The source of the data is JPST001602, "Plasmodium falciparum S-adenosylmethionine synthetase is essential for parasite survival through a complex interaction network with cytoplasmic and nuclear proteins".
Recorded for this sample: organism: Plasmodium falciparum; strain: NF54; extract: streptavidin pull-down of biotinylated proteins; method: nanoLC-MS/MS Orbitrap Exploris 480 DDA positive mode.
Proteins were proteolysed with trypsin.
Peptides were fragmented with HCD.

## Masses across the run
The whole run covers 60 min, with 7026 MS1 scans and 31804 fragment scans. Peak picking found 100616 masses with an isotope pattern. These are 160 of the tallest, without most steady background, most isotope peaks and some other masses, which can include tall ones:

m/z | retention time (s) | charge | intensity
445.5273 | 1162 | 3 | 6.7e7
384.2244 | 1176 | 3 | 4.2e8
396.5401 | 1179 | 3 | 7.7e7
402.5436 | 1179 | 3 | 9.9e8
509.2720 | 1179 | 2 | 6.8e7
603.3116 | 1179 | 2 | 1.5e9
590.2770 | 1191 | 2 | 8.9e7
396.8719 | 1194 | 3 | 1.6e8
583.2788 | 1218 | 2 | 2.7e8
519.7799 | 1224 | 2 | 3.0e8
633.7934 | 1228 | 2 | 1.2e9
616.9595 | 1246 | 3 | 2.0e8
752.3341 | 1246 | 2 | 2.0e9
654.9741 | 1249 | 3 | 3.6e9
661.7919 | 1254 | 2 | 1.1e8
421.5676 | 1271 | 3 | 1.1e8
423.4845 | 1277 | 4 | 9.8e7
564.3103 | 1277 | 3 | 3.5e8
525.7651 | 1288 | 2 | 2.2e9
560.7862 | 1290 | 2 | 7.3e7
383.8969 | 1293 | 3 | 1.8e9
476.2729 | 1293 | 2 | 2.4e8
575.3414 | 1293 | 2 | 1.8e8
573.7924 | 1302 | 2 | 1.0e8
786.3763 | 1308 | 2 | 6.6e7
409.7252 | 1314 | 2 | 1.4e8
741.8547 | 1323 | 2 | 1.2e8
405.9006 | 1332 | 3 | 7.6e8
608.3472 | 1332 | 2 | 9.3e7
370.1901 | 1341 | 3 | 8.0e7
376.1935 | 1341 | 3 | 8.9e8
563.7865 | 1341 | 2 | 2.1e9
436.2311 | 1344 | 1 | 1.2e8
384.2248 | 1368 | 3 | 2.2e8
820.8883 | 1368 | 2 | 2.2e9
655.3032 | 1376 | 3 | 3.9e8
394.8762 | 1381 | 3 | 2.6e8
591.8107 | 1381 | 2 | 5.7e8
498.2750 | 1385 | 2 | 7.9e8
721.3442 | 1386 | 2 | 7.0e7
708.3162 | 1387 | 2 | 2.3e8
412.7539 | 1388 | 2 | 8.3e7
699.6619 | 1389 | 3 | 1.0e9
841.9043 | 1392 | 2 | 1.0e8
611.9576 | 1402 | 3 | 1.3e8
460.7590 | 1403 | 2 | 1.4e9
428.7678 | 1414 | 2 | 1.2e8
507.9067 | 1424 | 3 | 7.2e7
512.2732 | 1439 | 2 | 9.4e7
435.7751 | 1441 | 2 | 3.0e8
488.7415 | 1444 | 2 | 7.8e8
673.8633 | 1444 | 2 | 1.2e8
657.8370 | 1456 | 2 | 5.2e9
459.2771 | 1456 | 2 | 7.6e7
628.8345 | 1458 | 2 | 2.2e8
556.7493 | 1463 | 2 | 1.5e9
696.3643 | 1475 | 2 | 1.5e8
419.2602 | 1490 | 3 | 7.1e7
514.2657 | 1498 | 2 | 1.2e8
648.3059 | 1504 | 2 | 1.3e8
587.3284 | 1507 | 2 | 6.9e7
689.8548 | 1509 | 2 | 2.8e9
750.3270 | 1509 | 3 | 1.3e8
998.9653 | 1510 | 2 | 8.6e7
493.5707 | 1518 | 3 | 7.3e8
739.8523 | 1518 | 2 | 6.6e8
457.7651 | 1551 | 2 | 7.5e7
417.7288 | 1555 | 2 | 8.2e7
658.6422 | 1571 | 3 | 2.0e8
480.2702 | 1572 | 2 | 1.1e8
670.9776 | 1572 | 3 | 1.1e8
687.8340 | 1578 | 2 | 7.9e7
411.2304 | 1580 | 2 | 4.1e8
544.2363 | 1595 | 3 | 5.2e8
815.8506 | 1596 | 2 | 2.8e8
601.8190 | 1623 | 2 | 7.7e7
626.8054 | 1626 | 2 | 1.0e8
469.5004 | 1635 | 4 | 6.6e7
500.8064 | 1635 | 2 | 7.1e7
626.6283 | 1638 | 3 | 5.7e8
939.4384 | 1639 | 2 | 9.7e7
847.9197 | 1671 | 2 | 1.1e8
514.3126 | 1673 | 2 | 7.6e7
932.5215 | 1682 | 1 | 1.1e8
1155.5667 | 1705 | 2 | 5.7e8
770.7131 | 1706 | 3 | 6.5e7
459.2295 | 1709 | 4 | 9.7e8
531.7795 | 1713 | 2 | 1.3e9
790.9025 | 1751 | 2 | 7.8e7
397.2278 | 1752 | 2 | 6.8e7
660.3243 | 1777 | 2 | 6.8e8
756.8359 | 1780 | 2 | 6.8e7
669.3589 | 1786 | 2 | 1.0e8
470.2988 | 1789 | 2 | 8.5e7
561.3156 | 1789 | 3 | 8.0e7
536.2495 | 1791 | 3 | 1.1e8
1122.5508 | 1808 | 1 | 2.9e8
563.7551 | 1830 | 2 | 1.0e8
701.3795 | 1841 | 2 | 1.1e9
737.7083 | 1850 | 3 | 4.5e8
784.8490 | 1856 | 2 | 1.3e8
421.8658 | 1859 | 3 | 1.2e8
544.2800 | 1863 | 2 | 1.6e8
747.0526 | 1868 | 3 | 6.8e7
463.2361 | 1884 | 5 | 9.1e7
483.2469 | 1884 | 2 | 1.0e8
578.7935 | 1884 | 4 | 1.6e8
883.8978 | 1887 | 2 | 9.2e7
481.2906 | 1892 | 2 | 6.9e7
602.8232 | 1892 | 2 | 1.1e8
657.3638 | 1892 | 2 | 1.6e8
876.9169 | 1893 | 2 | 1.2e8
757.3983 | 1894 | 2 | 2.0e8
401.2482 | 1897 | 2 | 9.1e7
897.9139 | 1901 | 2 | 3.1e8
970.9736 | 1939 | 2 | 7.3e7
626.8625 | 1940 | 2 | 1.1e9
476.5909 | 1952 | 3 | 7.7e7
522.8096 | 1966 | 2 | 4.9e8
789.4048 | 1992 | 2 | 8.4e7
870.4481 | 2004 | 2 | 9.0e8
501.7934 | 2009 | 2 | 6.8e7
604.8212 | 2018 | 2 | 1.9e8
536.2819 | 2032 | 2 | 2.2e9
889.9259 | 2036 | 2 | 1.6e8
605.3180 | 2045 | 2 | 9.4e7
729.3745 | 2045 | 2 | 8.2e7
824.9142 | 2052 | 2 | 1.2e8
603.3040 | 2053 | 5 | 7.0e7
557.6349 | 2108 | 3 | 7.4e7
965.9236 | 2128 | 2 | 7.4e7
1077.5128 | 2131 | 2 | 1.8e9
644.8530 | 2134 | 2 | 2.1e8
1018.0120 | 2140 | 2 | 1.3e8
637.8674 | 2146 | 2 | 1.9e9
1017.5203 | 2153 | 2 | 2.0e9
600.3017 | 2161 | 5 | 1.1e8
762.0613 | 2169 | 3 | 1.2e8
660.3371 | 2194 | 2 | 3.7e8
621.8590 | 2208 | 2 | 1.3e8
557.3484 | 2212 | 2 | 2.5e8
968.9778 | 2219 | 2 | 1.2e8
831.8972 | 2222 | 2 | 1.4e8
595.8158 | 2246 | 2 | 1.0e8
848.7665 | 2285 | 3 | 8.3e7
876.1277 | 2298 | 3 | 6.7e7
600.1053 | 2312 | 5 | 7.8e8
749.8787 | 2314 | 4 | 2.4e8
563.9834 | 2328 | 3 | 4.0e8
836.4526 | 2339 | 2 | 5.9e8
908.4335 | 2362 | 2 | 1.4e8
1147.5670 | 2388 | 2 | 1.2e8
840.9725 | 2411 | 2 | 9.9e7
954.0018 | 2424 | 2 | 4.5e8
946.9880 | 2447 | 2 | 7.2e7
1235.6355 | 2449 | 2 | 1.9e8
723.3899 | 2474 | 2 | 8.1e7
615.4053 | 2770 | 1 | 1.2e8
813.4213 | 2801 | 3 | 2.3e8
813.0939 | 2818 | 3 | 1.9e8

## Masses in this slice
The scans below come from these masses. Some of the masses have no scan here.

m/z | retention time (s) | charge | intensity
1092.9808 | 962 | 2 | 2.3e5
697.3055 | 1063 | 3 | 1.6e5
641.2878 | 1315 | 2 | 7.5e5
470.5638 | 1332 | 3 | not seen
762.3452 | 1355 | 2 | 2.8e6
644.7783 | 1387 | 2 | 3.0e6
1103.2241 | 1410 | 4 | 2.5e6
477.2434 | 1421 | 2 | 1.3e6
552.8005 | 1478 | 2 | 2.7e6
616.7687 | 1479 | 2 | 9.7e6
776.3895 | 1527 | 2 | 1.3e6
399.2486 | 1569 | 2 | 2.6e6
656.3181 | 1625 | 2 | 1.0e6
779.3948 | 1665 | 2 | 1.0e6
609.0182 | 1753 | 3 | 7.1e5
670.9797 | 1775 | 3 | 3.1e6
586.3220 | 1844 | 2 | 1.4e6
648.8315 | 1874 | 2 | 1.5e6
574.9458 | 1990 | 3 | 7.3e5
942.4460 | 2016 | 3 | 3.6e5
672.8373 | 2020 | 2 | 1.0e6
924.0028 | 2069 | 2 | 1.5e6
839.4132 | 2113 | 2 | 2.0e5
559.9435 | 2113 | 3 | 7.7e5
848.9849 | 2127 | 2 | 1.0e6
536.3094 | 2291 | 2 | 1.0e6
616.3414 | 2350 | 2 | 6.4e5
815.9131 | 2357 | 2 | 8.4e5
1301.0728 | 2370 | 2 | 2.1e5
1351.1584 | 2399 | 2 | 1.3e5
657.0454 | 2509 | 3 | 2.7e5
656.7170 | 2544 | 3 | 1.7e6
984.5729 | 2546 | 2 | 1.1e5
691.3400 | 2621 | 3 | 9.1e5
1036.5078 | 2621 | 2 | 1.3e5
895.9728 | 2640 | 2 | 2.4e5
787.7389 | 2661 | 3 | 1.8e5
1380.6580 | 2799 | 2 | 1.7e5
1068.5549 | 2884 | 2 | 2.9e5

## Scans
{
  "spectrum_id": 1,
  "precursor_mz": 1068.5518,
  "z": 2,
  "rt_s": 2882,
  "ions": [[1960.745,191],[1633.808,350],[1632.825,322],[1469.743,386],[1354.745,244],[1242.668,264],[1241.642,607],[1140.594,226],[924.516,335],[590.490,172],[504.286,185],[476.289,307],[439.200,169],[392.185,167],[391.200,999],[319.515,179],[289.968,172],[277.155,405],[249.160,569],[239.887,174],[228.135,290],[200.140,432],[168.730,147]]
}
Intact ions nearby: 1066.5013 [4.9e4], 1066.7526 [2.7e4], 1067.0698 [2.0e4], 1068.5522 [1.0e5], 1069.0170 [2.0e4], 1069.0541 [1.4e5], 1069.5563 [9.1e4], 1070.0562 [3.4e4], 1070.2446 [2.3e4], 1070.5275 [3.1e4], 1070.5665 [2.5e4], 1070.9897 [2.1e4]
Assigned peaks:
  924.516 y8
  1140.594 y10 +SE
  1241.642 y11 +T
  1354.745 y12 +I
  1469.743 y13 +D
  1632.825 y14 +Y
  277.155 b2 +YI
  391.200 b3 +N
  504.286 b4 +I
  249.160 a2
  476.289 a4
  200.140 int IN-CO
  228.135 int IN
  392.185 int IYD
Peptide: YINIYDITSEGPLSFLYK
Match confidence: 90%
Other contenders: -

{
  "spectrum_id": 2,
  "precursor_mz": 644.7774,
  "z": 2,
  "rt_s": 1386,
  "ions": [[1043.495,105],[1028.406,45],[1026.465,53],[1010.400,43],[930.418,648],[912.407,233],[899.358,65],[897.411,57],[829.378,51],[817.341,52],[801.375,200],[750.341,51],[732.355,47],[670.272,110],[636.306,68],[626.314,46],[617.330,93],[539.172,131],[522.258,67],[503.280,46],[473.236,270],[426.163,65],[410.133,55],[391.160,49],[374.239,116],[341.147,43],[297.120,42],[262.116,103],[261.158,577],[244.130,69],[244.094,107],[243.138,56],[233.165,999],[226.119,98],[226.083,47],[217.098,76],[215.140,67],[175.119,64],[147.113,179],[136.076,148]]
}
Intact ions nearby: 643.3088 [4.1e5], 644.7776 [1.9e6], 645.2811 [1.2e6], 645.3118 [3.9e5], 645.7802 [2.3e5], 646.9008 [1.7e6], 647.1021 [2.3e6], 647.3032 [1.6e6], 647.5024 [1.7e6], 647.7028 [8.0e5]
Assigned peaks:
  147.113 y1 +K
  374.239 y3 +IN
  503.280 y4 +E
  617.330 y5 +N
  732.355 y6 +D
  899.358 y7 +S[Phospho]
  261.158 b2 +FL
  1028.406 b8
  244.130 y2-NH3
  801.375 y7-H3PO4
  1043.495 y9-H3PO4
  522.258 y9-H3PO4^2
  817.341 b7-H3PO4
  930.418 b8-H3PO4
  1010.400 b8-H2O
  233.165 a2
  226.083 int NE-H2O
  244.094 int NE
  410.133 int LES[Phospho]
Peptide: FLES[Phospho]DNEINK
Match confidence: 99%
Other contenders: -

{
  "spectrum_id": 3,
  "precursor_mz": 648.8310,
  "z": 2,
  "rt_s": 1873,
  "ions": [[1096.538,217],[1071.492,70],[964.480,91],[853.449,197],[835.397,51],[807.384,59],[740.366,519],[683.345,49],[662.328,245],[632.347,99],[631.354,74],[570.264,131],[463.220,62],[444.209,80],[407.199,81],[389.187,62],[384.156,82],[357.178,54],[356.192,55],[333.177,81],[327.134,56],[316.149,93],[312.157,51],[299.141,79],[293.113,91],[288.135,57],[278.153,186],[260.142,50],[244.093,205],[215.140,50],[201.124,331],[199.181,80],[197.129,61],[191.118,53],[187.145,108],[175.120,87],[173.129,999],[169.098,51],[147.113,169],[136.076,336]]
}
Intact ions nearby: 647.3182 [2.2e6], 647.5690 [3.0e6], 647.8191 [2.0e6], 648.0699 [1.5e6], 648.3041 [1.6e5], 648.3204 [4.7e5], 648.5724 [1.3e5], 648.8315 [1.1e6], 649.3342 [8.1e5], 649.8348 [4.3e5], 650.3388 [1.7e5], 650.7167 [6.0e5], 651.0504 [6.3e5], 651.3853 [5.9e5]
Assigned peaks:
  147.113 y1 +K
  278.153 y2 +M
  407.199 y3 +E
  570.264 y4 +Y
  683.345 y5 +L
  740.366 y6 +G
  853.449 y7 +I
  1096.538 y9 +DQ
  201.124 b2 +SL
  316.149 b3 +D
  444.209 b4 +Q
  260.142 y2-H2O
  389.187 y3-H2O
  964.480 y8-NH3
  173.129 a2
  244.093 int DQ
  293.113 int YE
  357.178 int LDQ
  463.220 int GLYE
  136.076 Y immonium
Peptide: SLDQIGLYEMK
Match confidence: 99%
Other contenders: -

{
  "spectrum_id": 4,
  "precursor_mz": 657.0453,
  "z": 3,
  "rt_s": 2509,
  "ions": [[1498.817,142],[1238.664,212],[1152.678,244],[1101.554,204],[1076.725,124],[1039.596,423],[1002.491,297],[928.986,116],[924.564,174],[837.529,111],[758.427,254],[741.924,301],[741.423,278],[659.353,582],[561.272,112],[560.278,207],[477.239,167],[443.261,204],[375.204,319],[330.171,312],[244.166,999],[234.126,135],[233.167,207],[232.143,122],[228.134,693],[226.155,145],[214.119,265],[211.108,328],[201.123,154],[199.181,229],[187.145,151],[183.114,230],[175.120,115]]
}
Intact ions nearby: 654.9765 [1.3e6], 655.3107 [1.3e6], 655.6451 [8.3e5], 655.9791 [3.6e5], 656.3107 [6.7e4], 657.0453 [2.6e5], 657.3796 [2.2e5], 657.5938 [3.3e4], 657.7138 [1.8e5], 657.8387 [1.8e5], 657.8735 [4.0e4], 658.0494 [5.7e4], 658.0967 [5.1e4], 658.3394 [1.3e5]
Assigned peaks:
  244.166 y2 +PK
  837.529 y7
  924.564 y8 +S
  1039.596 y9 +N[Deamidated]
  1152.678 y10 +L
  741.423 y13^2 +TDI
  228.134 b2 +IN
  375.204 b3 +F
  226.155 y2-H2O
  211.108 b2-NH3
  477.239 int FLTD
  741.924 y13^2 iso1
Peptide: INFLTDILN[Deamidated]SNRPLIPK
Match confidence: 99%
Other contenders: -

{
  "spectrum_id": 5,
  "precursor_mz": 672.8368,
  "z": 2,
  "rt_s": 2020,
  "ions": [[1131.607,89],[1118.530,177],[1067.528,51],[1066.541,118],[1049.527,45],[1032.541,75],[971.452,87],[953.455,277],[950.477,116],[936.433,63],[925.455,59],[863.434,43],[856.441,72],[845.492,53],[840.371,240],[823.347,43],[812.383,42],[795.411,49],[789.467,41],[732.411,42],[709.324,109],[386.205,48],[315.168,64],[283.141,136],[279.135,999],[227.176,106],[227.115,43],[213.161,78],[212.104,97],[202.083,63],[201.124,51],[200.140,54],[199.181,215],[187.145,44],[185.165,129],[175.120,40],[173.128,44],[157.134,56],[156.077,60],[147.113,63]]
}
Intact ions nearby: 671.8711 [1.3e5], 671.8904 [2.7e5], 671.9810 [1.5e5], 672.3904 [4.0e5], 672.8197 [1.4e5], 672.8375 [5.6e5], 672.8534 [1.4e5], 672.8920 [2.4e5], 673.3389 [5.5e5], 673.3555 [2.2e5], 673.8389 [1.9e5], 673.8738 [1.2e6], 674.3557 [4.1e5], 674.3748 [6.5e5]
Assigned peaks:
  279.135 y2 +PY
  709.324 b6
  840.371 b7 +M
  953.455 b8 +L
  1066.541 b9 +I
  823.347 b7-NH3
  936.433 b8-NH3
  200.140 a2
  925.455 a8
  199.181 int LI-CO
  227.176 int LI
Peptide: NLETHNMLIPY
Match confidence: 80%
Other contenders: -

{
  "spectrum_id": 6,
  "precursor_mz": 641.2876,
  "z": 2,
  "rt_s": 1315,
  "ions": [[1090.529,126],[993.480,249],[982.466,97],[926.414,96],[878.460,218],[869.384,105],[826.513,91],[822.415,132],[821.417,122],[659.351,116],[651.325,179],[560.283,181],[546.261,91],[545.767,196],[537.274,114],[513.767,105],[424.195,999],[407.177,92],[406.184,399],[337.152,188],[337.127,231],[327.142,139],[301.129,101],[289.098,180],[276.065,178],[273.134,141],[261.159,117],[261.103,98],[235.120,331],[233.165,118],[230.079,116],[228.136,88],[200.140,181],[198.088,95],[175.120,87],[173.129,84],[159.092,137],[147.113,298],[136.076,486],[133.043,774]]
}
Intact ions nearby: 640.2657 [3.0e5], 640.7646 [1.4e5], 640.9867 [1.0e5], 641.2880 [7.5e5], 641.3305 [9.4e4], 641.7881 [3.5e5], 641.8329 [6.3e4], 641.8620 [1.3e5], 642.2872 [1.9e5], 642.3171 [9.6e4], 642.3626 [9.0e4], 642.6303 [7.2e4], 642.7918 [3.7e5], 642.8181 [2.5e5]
Assigned peaks:
  327.142 y3 +HGN
  424.195 y4 +P
  537.274 y5 +I
  651.325 y6 +N
  878.460 y9 +GGL
  993.480 y10 +D
  289.098 b3 +GAC[Carbamidomethyl]
  406.184 y4-H2O
  261.103 a3
  228.136 int GGL
  230.079 int DGG
  133.043 C(cam) immonium
Peptide: GAC[Carbamidomethyl]DGGLNIPHGN
Match confidence: 99%
Other contenders: -

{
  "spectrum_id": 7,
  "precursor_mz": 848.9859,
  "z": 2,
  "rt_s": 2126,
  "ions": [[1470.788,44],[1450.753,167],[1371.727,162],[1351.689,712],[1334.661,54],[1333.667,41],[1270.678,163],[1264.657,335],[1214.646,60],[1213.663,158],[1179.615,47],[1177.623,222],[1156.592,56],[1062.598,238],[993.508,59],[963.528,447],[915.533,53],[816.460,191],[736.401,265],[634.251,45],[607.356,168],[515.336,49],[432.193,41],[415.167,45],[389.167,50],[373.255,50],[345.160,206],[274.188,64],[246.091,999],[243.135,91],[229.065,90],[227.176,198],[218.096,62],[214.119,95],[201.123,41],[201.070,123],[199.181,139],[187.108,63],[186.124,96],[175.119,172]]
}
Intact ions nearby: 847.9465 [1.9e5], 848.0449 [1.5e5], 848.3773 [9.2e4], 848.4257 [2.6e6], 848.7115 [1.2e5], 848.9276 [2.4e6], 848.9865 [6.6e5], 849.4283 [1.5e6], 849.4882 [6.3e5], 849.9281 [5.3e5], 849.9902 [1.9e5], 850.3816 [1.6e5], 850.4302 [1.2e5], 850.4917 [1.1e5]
Assigned peaks:
  175.119 y1 +R
  515.336 y4 +NIL
  816.460 y7 +SVD
  915.533 y8 +V
  1213.663 y11 +PSN
  1270.678 y12 +G
  1371.727 y13 +T
  1470.788 y14 +V
  227.176 b2 +IL
  199.181 a2
Peptide: ILVTGPSNVSVDNILR
Match confidence: 99%
Other contenders: -
Likely also present: MNVSSDVNIESFVVR (2+), giving b2 246.091, y2 274.188, b3 345.160, y3 373.255, b4 432.193, y5 607.356, b6 634.251, y6 736.401, y8 963.528, y9 1062.598, y10 1177.623, y11 1264.657, y12 1351.689, y13 1450.753

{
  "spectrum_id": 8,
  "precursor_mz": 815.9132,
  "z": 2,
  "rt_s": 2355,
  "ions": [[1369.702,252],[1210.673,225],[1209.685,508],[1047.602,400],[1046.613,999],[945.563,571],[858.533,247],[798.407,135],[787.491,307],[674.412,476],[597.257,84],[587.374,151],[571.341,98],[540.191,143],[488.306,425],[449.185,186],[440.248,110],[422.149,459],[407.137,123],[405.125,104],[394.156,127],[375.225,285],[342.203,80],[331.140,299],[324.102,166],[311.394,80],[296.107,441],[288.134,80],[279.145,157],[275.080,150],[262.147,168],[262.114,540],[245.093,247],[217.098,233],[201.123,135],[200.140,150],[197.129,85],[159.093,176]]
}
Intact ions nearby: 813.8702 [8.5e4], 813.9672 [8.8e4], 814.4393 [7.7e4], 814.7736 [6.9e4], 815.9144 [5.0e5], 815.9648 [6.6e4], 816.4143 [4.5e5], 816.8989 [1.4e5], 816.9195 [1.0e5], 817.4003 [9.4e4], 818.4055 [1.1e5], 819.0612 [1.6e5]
Assigned peaks:
  375.225 y3 +LDK
  488.306 y4 +L
  587.374 y5 +V
  674.412 y6 +S
  787.491 y7 +I
  858.533 y8 +A
  945.563 y9 +S
  1046.613 y10 +T
  1209.685 y11 +Y
  262.114 b2 +FN
  422.149 b3 +C[Carbamidomethyl]
  1369.702 b12
  245.093 b2-NH3
  405.125 b3-NH3
  394.156 a3
  201.123 int IS
  275.080 int NC[Carbamidomethyl]
  296.107 int C[Carbamidomethyl]Y-CO
  324.102 int C[Carbamidomethyl]Y
  342.203 int LLD
Peptide: FNC[Carbamidomethyl]YTSAISVLLDK
Match confidence: 99%
Other contenders: -

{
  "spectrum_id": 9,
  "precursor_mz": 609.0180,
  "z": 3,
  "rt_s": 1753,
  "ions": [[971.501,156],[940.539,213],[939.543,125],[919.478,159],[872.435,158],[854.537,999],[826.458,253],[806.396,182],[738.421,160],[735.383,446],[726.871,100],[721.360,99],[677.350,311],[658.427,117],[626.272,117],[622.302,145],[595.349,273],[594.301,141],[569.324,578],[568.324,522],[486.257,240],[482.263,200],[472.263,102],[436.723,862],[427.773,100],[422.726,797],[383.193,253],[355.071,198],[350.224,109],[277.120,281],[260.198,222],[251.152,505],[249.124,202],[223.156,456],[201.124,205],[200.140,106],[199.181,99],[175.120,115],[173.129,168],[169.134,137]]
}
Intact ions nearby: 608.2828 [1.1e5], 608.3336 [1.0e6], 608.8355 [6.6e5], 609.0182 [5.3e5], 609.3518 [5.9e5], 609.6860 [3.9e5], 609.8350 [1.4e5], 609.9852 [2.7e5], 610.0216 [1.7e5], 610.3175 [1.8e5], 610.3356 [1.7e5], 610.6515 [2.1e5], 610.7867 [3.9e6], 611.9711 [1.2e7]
Assigned peaks:
  260.198 y2 +IK
  854.537 y8
  427.773 y8^2
  738.421 y14^2
  251.152 b2 +HL
  350.224 b3 +V
  735.383 b7
  872.435 b8 +H
  436.723 b8^2
  971.501 b9 +V
  486.257 b9^2
  677.350 b13^2
  726.871 b14^2 +V
  223.156 a2
  383.193 int PVAD
  482.263 int PVADV
  595.349 int PVADVL
Peptide: HLVAQEGHVPVADVLIK
Match confidence: 99%
Other contenders: -

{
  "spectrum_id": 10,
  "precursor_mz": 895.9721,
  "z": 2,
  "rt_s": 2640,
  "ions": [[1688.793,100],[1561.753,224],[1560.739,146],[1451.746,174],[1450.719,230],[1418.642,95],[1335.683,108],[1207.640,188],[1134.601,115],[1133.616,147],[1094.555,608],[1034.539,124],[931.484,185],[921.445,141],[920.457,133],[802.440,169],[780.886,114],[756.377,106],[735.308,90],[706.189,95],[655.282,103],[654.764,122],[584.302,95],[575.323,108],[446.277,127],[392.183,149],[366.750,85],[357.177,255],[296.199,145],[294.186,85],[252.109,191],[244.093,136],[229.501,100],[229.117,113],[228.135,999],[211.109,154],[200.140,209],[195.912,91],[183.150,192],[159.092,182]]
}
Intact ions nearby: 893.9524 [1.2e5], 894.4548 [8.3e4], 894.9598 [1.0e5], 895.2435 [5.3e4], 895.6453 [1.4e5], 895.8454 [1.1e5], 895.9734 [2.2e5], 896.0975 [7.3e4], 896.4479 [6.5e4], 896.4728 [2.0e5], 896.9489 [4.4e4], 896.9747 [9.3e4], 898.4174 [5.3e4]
Assigned peaks:
  446.277 y3 +WIK
  575.323 y4 +E
  802.440 y6 +NL
  931.484 y7 +E
  1094.555 y8 +Y
  1207.640 y9 +I
  1335.683 y10 +Q
  1450.719 y11 +D
  228.135 b2 +LN
  584.302 b5 +IDQ
  211.109 b2-NH3
  200.140 a2
  229.117 int ID
  244.093 int DQ
  357.177 int IDQ
  159.092 W immonium
Peptide: LNIDQIYENLEWIK
Match confidence: 99%
Other contenders: -

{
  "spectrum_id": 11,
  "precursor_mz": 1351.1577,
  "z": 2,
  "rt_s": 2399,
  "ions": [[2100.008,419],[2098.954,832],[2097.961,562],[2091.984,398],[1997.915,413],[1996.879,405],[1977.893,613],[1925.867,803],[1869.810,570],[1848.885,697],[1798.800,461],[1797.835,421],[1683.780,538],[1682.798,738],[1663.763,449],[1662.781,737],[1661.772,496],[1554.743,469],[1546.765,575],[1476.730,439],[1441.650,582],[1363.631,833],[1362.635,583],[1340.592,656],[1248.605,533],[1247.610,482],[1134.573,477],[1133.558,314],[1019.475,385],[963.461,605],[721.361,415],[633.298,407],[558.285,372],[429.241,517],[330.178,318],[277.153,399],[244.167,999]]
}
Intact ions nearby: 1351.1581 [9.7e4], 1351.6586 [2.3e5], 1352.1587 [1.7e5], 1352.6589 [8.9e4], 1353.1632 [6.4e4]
Assigned peaks:
  244.167 y2 +PK
  429.241 y4 +GQ
  558.285 y5 +E
  721.361 y6 +Y
  963.461 y8 +NQ
  1133.558 y10 +GI
  1247.610 y11 +N
  1362.635 y12 +D
  1546.765 y14 +AL
  1661.772 y15 +D
  277.153 b2 +LY
  1248.605 y11 iso1
  1363.631 y12 iso1
  1662.781 y15 iso1
Peptide: LYTSFIESVDALDNGINQYEGQPK
Match confidence: 90%
Other contenders: -

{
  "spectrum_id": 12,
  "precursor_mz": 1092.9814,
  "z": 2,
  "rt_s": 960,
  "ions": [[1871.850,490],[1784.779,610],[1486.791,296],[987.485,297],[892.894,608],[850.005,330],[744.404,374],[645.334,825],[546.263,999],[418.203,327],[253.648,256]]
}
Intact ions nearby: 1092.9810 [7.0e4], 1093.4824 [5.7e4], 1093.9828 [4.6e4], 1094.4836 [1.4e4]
Assigned peaks:
  418.203 y3 +NER
  546.263 y5 +GA
  645.334 y6 +V
  744.404 y7 +V
  987.485 y9 +NE
  1784.779 y16
  892.894 y16^2
Peptide: NAQSPNNDNDQNEVVGANER
Match confidence: 90%
Other contenders: -

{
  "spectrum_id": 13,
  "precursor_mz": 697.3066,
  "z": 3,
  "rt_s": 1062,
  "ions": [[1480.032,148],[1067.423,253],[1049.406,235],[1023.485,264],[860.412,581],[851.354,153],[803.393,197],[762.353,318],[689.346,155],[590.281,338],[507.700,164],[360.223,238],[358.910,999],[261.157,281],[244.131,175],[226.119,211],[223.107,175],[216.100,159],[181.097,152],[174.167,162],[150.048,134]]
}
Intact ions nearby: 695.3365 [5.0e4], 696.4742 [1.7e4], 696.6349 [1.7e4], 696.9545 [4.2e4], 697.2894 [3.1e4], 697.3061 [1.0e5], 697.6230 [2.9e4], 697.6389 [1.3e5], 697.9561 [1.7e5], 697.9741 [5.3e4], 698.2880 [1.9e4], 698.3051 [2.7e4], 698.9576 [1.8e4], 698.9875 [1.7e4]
Assigned peaks:
  261.157 y2 +NK
  360.223 y3 +V
  590.281 y5 +DD
  689.346 y6 +V
  803.393 y7 +N
  860.412 y8 +G
  1023.485 y9 +Y
  244.131 b2 +KD
  851.354 b7
  1067.423 b9 +ES
  226.119 b2-H2O
  1049.406 b9-H2O
  216.100 int TN
Peptide: KDYNDTNESYGNVDDVNK
Match confidence: 99%
Other contenders: -

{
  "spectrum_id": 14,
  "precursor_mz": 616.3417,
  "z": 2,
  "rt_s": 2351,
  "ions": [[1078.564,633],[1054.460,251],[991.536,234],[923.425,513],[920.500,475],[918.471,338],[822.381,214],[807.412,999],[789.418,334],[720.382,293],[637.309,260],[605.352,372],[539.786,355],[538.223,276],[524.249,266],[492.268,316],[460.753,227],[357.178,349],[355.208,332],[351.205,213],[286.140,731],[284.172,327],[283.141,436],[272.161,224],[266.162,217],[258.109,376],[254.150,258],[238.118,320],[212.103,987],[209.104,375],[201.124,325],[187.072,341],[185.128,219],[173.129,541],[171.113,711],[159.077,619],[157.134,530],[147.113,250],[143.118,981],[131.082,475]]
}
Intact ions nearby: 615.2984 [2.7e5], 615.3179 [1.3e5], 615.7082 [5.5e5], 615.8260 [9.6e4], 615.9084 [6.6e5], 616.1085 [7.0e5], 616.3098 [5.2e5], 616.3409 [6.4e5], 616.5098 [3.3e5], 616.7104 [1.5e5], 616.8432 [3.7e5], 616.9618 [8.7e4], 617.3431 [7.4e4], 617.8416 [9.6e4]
Assigned peaks:
  789.418 y7
  918.471 y8 +E
  201.124 b2 +SI
  173.129 a2
Peptide: SIIEEALMGIR
Match confidence: 60%
Other contenders: -

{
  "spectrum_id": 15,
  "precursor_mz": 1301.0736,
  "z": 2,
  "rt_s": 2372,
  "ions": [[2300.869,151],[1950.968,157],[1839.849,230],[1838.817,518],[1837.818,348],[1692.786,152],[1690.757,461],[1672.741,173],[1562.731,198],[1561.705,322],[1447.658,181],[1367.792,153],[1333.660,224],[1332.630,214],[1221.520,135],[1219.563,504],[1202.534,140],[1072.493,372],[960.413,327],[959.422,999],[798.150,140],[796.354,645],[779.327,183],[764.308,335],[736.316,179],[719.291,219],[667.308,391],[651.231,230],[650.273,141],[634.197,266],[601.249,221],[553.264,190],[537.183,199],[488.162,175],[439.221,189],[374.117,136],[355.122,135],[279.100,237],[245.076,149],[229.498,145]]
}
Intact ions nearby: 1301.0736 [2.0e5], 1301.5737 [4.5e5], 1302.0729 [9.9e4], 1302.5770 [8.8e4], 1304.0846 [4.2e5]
Assigned peaks:
  439.221 y3 +YEK
  553.264 y4 +N
  667.308 y5 +N
  796.354 y6 +E
  959.422 y7 +Y
  1072.493 y8 +L
  1219.563 y9 +F
  1332.630 y10 +I
  1447.658 y11 +D
  1561.705 y12 +N
  1690.757 y13 +E
  1837.818 y14 +F
  279.100 b2 +YD
  537.183 b4 +EE
  651.231 b5 +N
  764.308 b6 +L
  650.273 y5-NH3
  779.327 y6-NH3
  1202.534 y9-NH3
  1672.741 y13-H2O
  634.197 b5-NH3
  736.316 a6
  245.076 int DE
  374.117 int DEE
  488.162 int DEEN
  1838.817 y14 iso1
Peptide: YDEENLFENDIFLYENNYEK
Match confidence: 99%
Other contenders: -

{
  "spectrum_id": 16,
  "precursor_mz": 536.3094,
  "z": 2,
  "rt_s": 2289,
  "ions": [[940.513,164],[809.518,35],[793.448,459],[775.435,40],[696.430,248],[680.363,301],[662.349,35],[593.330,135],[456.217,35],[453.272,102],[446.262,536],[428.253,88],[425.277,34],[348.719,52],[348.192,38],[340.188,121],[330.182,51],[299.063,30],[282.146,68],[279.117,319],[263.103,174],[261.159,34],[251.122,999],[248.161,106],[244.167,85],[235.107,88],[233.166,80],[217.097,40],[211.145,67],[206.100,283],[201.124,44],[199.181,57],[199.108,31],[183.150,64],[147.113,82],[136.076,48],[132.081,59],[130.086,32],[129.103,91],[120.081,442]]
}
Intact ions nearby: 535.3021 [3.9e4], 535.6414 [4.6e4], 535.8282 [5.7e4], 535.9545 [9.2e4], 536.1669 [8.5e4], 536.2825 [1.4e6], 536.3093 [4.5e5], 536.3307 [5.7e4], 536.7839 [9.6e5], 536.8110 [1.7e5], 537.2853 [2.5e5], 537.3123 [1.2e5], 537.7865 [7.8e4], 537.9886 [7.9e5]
Assigned peaks:
  147.113 y1 +K
  244.167 y2 +P
  696.430 y6
  348.719 y6^2
  809.518 y7 +I
  263.103 b2 +FD
  129.103 y1-H2O
  130.086 y1-NH3
  235.107 a2
  348.192 a3
  340.188 int PIE
  453.272 int IPIE
  120.081 F immonium
Peptide: FDIPIELPK
Match confidence: 99%
Other contenders: -
Likely also present: MFLSFPTTK (2+), giving y2 248.161, b2 279.117, y4 446.262, y5 593.330, y6 680.363, y7 793.448, y8 940.513

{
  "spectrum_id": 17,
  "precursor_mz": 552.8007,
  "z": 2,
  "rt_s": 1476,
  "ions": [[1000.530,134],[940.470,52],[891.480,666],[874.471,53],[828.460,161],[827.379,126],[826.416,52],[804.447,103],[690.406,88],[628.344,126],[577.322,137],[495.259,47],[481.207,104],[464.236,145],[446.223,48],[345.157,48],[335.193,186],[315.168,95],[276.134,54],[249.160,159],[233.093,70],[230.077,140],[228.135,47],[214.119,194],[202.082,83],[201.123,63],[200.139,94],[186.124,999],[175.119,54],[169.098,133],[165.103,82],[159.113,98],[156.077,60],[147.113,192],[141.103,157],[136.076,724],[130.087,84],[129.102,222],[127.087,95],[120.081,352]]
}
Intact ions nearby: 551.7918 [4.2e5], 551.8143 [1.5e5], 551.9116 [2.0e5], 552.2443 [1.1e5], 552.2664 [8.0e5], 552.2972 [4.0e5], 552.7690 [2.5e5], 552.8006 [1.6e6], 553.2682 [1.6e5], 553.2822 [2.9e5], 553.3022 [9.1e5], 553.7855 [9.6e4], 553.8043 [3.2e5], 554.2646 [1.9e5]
Assigned peaks:
  147.113 y1 +K
  335.193 y3 +ST
  464.236 y4 +E
  577.322 y5 +L
  690.406 y6 +L
  804.447 y7 +N
  891.480 y8 +S
  214.119 b2 +NV
  129.102 y1-H2O
  130.087 y1-NH3
  446.223 y4-H2O
  940.470 b9-H2O
  186.124 a2
  200.139 int NL-CO
  202.082 int SN
  228.135 int NL
  315.168 int SNL
Peptide: NVSNLLESTK
Match confidence: 99%
Other contenders: -

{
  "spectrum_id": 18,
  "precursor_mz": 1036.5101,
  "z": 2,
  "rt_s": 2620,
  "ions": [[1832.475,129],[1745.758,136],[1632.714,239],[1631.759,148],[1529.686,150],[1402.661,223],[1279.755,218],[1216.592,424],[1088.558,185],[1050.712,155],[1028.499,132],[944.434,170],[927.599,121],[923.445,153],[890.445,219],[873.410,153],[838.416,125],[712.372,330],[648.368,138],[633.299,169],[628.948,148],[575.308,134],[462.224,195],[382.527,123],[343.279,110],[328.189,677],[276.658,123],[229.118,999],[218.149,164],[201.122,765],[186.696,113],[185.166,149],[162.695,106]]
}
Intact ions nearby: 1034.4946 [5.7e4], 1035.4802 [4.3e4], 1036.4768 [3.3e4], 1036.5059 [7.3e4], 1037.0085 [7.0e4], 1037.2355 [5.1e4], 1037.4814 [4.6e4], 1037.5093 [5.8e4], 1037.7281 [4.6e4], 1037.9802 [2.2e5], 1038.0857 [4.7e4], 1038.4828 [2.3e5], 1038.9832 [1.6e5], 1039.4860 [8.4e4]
Assigned peaks:
  218.149 y2 +AK
  462.224 y4 +DE
  575.308 y5 +I
  712.372 y6 +H
  1216.592 y10
  1402.661 y11 +W
  1631.759 y13 +DN
  229.118 b2 +DI
  328.189 b3 +V
  838.416 b7-H2O
  201.122 a2
Peptide: DIVLDNWEDFLHIDEAK
Match confidence: 99%
Other contenders: -

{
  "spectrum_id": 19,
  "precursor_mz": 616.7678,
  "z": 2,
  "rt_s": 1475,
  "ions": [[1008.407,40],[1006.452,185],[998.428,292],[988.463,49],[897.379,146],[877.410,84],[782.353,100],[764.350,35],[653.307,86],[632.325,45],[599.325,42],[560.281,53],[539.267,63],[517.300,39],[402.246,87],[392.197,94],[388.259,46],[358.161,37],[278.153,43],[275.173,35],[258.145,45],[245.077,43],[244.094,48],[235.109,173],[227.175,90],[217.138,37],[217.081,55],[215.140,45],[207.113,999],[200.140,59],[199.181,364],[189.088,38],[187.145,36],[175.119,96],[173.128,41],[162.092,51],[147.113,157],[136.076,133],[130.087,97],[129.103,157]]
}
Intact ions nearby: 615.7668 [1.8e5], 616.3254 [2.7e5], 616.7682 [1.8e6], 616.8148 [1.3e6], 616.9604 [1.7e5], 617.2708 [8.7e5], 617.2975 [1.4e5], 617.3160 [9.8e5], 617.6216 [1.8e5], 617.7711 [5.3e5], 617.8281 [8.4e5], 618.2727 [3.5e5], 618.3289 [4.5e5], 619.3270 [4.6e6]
Assigned peaks:
  147.113 y1 +K
  278.153 y2 +M
  392.197 y3 +N
  539.267 y4 +F
  653.307 y5 +N
  782.353 y6 +E
  897.379 y7 +D
  998.428 y8 +T
  235.109 b2 +SF
  129.103 y1-H2O
  130.087 y1-NH3
  207.113 a2
  189.088 int TD-CO
  217.081 int TD
  244.094 int EN
  245.077 int DE
Peptide: SFTDENFNMK
Match confidence: 99%
Other contenders: -

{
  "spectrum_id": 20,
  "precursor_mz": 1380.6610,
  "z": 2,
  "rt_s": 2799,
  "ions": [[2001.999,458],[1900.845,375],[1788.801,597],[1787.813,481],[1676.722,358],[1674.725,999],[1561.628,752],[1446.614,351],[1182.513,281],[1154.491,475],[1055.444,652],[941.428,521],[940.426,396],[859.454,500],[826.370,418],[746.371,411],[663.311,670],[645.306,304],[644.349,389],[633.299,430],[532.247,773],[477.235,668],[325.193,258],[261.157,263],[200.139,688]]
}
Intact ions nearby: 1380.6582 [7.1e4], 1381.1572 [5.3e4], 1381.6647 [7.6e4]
Assigned peaks:
  261.157 y2 +NK
  477.235 y4 +SE
  663.311 y5 +W
  826.370 y6 +Y
  940.426 y7 +N
  1055.444 y8 +D
  1154.491 y9 +V
  1446.614 y11 +EY
  1561.628 y12 +D
  1674.725 y13 +I
  1787.813 y14 +I
  325.193 b3 +NLP
  644.349 b6 +TFA
  645.306 y5-H2O
  200.139 a2
Peptide: NLPTFADTLIIDEYVDNYWSENK
Match confidence: 99%
Other contenders: -

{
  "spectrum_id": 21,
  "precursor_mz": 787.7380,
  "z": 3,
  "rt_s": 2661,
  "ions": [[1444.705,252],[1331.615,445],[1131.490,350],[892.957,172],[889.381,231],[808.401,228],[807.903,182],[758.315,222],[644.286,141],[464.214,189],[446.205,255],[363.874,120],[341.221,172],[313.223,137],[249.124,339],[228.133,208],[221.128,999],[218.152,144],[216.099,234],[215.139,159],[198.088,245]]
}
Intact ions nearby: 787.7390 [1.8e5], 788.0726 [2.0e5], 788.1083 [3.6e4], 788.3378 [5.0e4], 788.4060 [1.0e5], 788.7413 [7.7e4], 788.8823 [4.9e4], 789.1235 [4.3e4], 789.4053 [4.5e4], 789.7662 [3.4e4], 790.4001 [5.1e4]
Assigned peaks:
  218.152 y2 +AK
  644.286 y5 +HC[Carbamidomethyl]E
  758.315 y6 +N
  889.381 y7 +M
  1131.490 y9 +EL
  1331.615 y11 +SL
  1444.705 y12 +L
  807.903 y14^2 +GL
  892.957 y16^2 +GI
  249.124 b2 +TF
  464.214 b4 +NT
  446.205 b4-H2O
  221.128 a2
  198.088 int NT-H2O
  215.139 int TI
  216.099 int NT
  228.133 int GIG
  341.221 int IGIG
  808.401 y14^2 iso1
Peptide: TFNTIGIGLLSLELMNHC[Carbamidomethyl]EAK
Match confidence: 99%
Other contenders: -

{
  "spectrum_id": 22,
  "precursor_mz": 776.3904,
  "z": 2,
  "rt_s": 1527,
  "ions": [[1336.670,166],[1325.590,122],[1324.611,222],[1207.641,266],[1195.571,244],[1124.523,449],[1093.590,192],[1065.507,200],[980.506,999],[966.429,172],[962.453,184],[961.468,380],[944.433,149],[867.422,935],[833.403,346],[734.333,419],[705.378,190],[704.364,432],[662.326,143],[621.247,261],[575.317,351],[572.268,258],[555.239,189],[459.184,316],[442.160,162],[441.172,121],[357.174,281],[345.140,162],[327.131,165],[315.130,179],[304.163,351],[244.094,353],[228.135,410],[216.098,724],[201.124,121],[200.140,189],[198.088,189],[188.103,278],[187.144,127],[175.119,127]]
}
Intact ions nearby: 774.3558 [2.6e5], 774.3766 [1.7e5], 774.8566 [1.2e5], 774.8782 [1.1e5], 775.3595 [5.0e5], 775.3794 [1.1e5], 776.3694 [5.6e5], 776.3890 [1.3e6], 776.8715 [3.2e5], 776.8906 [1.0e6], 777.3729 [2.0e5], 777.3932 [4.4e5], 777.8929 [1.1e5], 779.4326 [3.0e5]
Assigned peaks:
  575.317 y5
  704.364 y6 +E
  867.422 y7 +Y
  980.506 y8 +L
  1093.590 y9 +I
  1207.641 y10 +N
  1336.670 y11 +E
  216.098 b2 +NT
  345.140 b3 +E
  459.184 b4 +N
  572.268 b5 +I
  198.088 b2-H2O
  327.131 b3-H2O
  441.172 b4-H2O
  442.160 b4-NH3
  555.239 b5-NH3
  188.103 a2
  200.140 int NI-CO
  228.135 int NI
  244.094 int EN
Peptide: NTENILYESNNIK
Match confidence: 99%
Other contenders: -

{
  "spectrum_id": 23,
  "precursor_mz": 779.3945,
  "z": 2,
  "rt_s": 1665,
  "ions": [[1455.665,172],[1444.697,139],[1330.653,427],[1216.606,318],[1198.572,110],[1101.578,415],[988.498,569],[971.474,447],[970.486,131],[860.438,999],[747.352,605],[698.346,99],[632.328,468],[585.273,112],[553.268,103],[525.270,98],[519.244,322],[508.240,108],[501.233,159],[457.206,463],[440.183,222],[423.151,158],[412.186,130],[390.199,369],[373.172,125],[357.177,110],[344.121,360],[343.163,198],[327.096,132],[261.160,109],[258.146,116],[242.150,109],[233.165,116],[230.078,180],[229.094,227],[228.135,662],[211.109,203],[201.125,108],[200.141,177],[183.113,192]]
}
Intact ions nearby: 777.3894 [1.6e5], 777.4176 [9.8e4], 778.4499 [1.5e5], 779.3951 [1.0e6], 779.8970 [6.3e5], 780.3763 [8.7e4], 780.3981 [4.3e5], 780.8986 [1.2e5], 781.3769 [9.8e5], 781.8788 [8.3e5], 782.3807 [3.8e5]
Assigned peaks:
  390.199 y3 +NEK
  519.244 y4 +E
  632.328 y5 +L
  747.352 y6 +D
  860.438 y7 +L
  988.498 y8 +Q
  1101.578 y9 +L
  1216.606 y10 +D
  1330.653 y11 +N
  1444.697 y12 +N
  228.135 b2 +IN
  457.206 b4 +ND
  698.346 b6 +LQ
  258.146 y2-H2O
  373.172 y3-NH3
  501.233 y4-H2O
  970.486 y8-H2O
  971.474 y8-NH3
  211.109 b2-NH3
  440.183 b4-NH3
  553.268 b5-NH3
  200.141 a2
  229.094 int NN
  230.078 int ND
  242.150 int LQ
  343.163 int NDL
  344.121 int NND
  357.177 int DLQ
Peptide: INNDLQLDLENEK
Match confidence: 99%
Other contenders: -

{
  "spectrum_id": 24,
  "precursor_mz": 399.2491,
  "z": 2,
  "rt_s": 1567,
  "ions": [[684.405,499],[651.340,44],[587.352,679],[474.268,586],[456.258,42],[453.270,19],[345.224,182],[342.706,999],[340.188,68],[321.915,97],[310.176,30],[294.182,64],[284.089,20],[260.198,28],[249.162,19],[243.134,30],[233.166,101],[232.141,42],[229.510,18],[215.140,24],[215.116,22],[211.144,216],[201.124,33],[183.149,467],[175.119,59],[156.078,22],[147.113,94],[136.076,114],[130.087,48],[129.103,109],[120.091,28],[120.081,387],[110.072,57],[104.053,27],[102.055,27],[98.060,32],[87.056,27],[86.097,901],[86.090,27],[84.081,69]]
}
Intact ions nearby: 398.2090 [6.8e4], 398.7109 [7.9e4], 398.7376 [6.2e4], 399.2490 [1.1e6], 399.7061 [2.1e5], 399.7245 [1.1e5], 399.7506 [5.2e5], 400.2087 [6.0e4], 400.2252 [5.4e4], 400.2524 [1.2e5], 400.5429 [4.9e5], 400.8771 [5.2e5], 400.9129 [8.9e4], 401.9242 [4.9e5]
Assigned peaks:
  175.119 y1 +R
  232.141 y2 +G
  345.224 y3 +I
  474.268 y4 +E
  587.352 y5 +L
  294.182 y5^2
  684.405 y6 +P
  342.706 y6^2
  211.144 b2 +IP
  453.270 b4 +LE
  215.116 y2-NH3
  456.258 y4-H2O
  183.149 a2
  215.140 int LE-CO
  243.134 int LE
  340.188 int PLE
  86.097 L/I immonium
  102.055 E immonium
Peptide: IPLEIGR
Match confidence: 99%
Other contenders: -

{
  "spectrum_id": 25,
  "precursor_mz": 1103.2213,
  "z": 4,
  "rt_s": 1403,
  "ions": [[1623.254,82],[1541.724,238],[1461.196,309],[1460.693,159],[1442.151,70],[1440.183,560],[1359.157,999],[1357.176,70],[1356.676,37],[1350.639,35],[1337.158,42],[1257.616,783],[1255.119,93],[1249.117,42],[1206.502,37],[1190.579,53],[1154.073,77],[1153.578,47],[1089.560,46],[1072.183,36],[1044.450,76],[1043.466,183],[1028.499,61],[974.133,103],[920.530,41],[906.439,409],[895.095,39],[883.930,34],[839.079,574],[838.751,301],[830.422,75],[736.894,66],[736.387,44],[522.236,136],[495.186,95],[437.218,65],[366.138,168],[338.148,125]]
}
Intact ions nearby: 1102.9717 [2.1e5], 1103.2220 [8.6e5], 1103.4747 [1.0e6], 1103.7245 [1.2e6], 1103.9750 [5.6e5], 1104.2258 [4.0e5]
Assigned peaks: -
Peptide: unassigned

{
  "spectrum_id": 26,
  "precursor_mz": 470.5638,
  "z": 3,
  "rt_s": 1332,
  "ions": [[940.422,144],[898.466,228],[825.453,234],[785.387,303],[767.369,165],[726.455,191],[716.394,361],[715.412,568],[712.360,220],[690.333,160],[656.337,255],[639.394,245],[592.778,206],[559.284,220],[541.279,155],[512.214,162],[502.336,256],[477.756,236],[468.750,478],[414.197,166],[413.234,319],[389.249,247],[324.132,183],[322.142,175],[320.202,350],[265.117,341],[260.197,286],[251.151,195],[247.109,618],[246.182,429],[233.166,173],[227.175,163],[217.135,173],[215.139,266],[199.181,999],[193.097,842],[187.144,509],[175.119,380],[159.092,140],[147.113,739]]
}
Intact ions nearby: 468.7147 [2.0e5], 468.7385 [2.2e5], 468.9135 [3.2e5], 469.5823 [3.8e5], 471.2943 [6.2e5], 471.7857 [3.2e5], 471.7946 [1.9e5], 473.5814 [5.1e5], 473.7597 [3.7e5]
Assigned peaks:
  175.119 y1 +R
  389.249 y3 +TI
  502.336 y4 +I
  639.394 y5 +H
  320.202 y5^2
  825.453 y7 +GE
  413.234 y7^2
  477.756 y8^2 +E
  559.284 y9^2 +Y
  468.750 y8-H2O^2
  265.117 a2
  324.132 int GEH
Peptide: EYYEGEHITIR
Match confidence: 99%
Other contenders: -

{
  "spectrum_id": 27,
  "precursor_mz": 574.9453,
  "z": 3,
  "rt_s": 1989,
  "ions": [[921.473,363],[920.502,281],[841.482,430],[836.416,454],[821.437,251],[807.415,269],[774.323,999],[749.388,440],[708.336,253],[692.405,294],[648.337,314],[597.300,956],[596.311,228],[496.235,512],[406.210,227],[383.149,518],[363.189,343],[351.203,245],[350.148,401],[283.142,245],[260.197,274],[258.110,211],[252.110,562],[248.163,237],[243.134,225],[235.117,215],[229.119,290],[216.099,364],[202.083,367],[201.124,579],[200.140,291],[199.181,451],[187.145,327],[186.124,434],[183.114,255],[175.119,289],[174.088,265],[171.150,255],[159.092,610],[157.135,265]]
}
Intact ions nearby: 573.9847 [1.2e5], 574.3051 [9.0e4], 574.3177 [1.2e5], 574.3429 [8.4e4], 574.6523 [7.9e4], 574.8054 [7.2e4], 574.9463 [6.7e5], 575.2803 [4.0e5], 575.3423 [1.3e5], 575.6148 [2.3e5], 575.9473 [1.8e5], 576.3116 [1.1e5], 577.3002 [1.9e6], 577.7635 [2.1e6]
Assigned peaks:
  406.210 y3 +QMK
  648.337 y5 +LE
  749.388 y6 +T
  836.416 y7 +S
  252.110 b2 +NH
  383.149 b3 +M
  496.235 b4 +L
  774.323 b6 +YD
Peptide: NHMLYDLSTLEQMK
Match confidence: 99%
Other contenders: -

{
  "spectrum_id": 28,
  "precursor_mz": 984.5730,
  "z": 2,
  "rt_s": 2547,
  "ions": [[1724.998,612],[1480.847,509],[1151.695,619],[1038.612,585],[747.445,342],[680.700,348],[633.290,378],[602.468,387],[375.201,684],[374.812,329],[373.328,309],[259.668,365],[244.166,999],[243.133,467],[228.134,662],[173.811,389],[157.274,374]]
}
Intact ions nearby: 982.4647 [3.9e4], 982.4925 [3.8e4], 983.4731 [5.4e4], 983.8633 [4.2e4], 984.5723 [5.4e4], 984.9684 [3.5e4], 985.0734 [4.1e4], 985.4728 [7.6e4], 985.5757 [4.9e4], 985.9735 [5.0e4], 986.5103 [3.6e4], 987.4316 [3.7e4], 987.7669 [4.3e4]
Compared with scan 4, this peptide measures about 0.98 Da lighter. Shared peaks include that scan's b2, b3 and y2. Shifted by that mass: that scan's y9 to 1038.612, y10 to 1151.695.
Assigned peaks:
  244.166 y2 +PK
  1038.612 y9
  1151.695 y10 +L
  1480.847 y13 +TDI
  228.134 b2 +IN
  375.201 b3 +F
  1724.998 b15
Peptide: INFLTDILNSNRPLIPK
Match confidence: 90%
Other contenders: -

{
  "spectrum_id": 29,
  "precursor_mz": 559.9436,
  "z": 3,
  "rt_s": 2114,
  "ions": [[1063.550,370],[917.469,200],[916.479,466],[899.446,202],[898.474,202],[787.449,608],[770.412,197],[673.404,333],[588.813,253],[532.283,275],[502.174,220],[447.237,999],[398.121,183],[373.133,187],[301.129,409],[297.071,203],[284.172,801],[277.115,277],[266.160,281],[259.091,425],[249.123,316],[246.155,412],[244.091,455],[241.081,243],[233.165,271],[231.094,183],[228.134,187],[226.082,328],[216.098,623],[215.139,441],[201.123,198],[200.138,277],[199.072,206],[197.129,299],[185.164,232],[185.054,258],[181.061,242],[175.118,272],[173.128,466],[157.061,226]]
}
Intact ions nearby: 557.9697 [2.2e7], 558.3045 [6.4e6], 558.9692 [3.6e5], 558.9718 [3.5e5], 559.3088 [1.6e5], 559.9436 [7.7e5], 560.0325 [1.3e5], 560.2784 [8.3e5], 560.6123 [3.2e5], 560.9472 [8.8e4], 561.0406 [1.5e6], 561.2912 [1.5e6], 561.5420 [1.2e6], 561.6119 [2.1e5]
Assigned peaks:
  284.172 y2 +HK
  447.237 y3 +Y
  673.404 y5 +LI
  787.449 y6 +N
  916.479 y7 +E
  1063.550 y8 +F
  532.283 y8^2
  588.813 y9^2 +L
  244.091 b2 +NE
  373.133 b3 +E
  502.174 b4 +E
  266.160 y2-H2O
  770.412 y6-NH3
  898.474 y7-H2O
  899.446 y7-NH3
  226.082 b2-H2O
  216.098 a2
  200.138 int NL-CO
  228.134 int NL
  231.094 int EE-CO
  241.081 int EE-H2O
  249.123 int FE-CO
  259.091 int EE
  277.115 int FE
  301.129 int YH
Peptide: NEEELFENLIYHK
Match confidence: 99%
Other contenders: -

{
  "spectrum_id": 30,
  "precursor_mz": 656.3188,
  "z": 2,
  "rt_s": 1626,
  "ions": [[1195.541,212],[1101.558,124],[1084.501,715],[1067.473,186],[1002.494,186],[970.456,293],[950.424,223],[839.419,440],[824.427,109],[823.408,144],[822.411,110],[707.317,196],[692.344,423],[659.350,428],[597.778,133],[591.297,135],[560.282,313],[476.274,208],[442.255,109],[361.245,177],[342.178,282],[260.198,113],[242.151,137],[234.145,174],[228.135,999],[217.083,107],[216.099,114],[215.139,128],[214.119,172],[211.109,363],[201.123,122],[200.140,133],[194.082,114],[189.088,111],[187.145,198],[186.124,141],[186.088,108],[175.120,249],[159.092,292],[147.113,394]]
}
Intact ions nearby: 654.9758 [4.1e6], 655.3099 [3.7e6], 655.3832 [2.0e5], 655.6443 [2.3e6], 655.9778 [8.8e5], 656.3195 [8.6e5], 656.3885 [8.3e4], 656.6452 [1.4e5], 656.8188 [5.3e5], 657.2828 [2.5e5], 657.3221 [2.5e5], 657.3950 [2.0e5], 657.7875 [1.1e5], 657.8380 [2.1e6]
Assigned peaks:
  147.113 y1 +K
  260.198 y2 +L
  361.245 y3 +T
  476.274 y4 +D
  591.297 y5 +D
  692.344 y6 +T
  839.419 y7 +F
  970.456 y8 +M
  1084.501 y9 +N
  228.135 b2 +VQ
  342.178 b3 +N
  1067.473 y9-NH3
  1195.541 y10-NH3
  597.778 y10-H2O^2
  211.109 b2-NH3
  200.140 a2
  187.145 int TL-CO
  189.088 int TD-CO
  215.139 int TL
  217.083 int TD
Peptide: VQNMFTDDTLK
Match confidence: 99%
Other contenders: -

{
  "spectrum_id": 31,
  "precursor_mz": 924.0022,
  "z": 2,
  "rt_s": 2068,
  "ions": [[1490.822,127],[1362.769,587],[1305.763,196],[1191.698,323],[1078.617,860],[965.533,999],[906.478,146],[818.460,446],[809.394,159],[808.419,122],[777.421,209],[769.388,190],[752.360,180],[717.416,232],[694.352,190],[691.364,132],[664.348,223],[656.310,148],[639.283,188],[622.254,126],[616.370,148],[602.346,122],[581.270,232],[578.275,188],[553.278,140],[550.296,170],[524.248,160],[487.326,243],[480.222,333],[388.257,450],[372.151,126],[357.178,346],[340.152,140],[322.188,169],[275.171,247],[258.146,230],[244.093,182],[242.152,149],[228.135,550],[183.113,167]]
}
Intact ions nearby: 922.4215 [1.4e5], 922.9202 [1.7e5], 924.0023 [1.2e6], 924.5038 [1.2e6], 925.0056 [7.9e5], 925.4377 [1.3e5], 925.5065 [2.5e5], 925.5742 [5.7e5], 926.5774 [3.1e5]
Assigned peaks:
  275.171 y2 +QK
  388.257 y3 +I
  487.326 y4 +V
  616.370 y5 +E
  717.416 y6 +T
  818.460 y7 +T
  965.533 y8 +F
  1078.617 y9 +L
  1191.698 y10 +L
  1362.769 y12 +GN
  1490.822 y13 +Q
  228.135 b2 +LN
  357.178 b3 +E
  656.310 b6 +QGN
  769.388 b7 +L
  258.146 y2-NH3
  340.152 b3-NH3
  524.248 b5-H2O
  639.283 b6-NH3
  752.360 b7-NH3
  242.152 int IQ
  244.093 int NE
  372.151 int NEQ
Peptide: LNEQGNLLFTTEVIQK
Match confidence: 99%
Other contenders: -

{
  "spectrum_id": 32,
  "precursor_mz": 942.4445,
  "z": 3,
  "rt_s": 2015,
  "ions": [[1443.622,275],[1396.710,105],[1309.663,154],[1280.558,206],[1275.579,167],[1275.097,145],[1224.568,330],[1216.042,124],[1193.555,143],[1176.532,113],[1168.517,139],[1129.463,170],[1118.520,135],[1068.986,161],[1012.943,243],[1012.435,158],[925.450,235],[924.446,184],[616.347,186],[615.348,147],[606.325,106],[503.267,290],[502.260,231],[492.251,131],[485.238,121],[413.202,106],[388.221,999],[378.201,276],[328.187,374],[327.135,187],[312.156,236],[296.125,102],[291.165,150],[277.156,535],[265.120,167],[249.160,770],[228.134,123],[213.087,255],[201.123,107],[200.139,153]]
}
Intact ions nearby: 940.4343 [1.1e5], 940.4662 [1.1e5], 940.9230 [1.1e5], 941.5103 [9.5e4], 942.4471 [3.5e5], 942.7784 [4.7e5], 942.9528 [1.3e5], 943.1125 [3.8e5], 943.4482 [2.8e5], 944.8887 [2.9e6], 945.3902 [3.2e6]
Assigned peaks:
  291.165 y3 +SGK
  1280.558 y12
  1443.622 y13 +Y
  1012.435 y18^2
  1068.986 y19^2 +I
  1118.520 y20^2 +V
  1275.097 y23^2 +TPD
  277.156 b2 +IY
  378.201 b3 +T
  1224.568 b21^2
  1216.042 b21-NH3^2
  249.160 a2
  312.156 int PDV
  328.187 int DVI
  413.202 int TPDV
  1012.943 y18^2 iso1
Peptide: IYTPDVITDLNHYSNNMNDLNSSGK
Match confidence: 90%
Other contenders: -

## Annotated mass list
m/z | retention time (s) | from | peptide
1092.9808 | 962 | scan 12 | NAQSPNNDNDQNEVVGANER
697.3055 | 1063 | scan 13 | KDYNDTNESYGNVDDVNK
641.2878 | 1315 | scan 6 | GAC[Carbamidomethyl]DGGLNIPHGN
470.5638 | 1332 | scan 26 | EYYEGEHITIR
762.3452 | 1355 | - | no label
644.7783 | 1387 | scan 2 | FLES[Phospho]DNEINK
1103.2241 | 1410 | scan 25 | no label
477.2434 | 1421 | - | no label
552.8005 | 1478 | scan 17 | NVSNLLESTK
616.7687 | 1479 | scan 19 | SFTDENFNMK
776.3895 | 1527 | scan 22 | NTENILYESNNIK
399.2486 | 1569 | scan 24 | IPLEIGR
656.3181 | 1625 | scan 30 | VQNMFTDDTLK
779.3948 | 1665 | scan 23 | INNDLQLDLENEK
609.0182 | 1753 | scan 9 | HLVAQEGHVPVADVLIK
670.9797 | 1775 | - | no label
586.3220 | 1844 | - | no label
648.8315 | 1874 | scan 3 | SLDQIGLYEMK
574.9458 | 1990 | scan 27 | NHMLYDLSTLEQMK
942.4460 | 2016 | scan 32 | IYTPDVITDLNHYSNNMNDLNSSGK
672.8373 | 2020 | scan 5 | NLETHNMLIPY (uncertain)
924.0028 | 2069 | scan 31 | LNEQGNLLFTTEVIQK
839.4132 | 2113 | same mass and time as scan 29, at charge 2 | NEEELFENLIYHK
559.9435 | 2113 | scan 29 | NEEELFENLIYHK
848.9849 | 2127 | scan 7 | ILVTGPSNVSVDNILR
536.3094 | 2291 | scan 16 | FDIPIELPK
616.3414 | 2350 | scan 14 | SIIEEALMGIR (uncertain)
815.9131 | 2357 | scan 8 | FNC[Carbamidomethyl]YTSAISVLLDK
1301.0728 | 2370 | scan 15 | YDEENLFENDIFLYENNYEK
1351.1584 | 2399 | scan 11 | LYTSFIESVDALDNGINQYEGQPK
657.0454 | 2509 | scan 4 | INFLTDILN[Deamidated]SNRPLIPK
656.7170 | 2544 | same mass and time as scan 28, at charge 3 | INFLTDILNSNRPLIPK
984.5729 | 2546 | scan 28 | INFLTDILNSNRPLIPK
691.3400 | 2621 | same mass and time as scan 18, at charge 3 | DIVLDNWEDFLHIDEAK
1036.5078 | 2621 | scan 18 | DIVLDNWEDFLHIDEAK
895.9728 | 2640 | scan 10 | LNIDQIYENLEWIK
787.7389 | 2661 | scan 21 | TFNTIGIGLLSLELMNHC[Carbamidomethyl]EAK
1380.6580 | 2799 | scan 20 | NLPTFADTLIIDEYVDNYWSENK
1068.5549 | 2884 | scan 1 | YINIYDITSEGPLSFLYK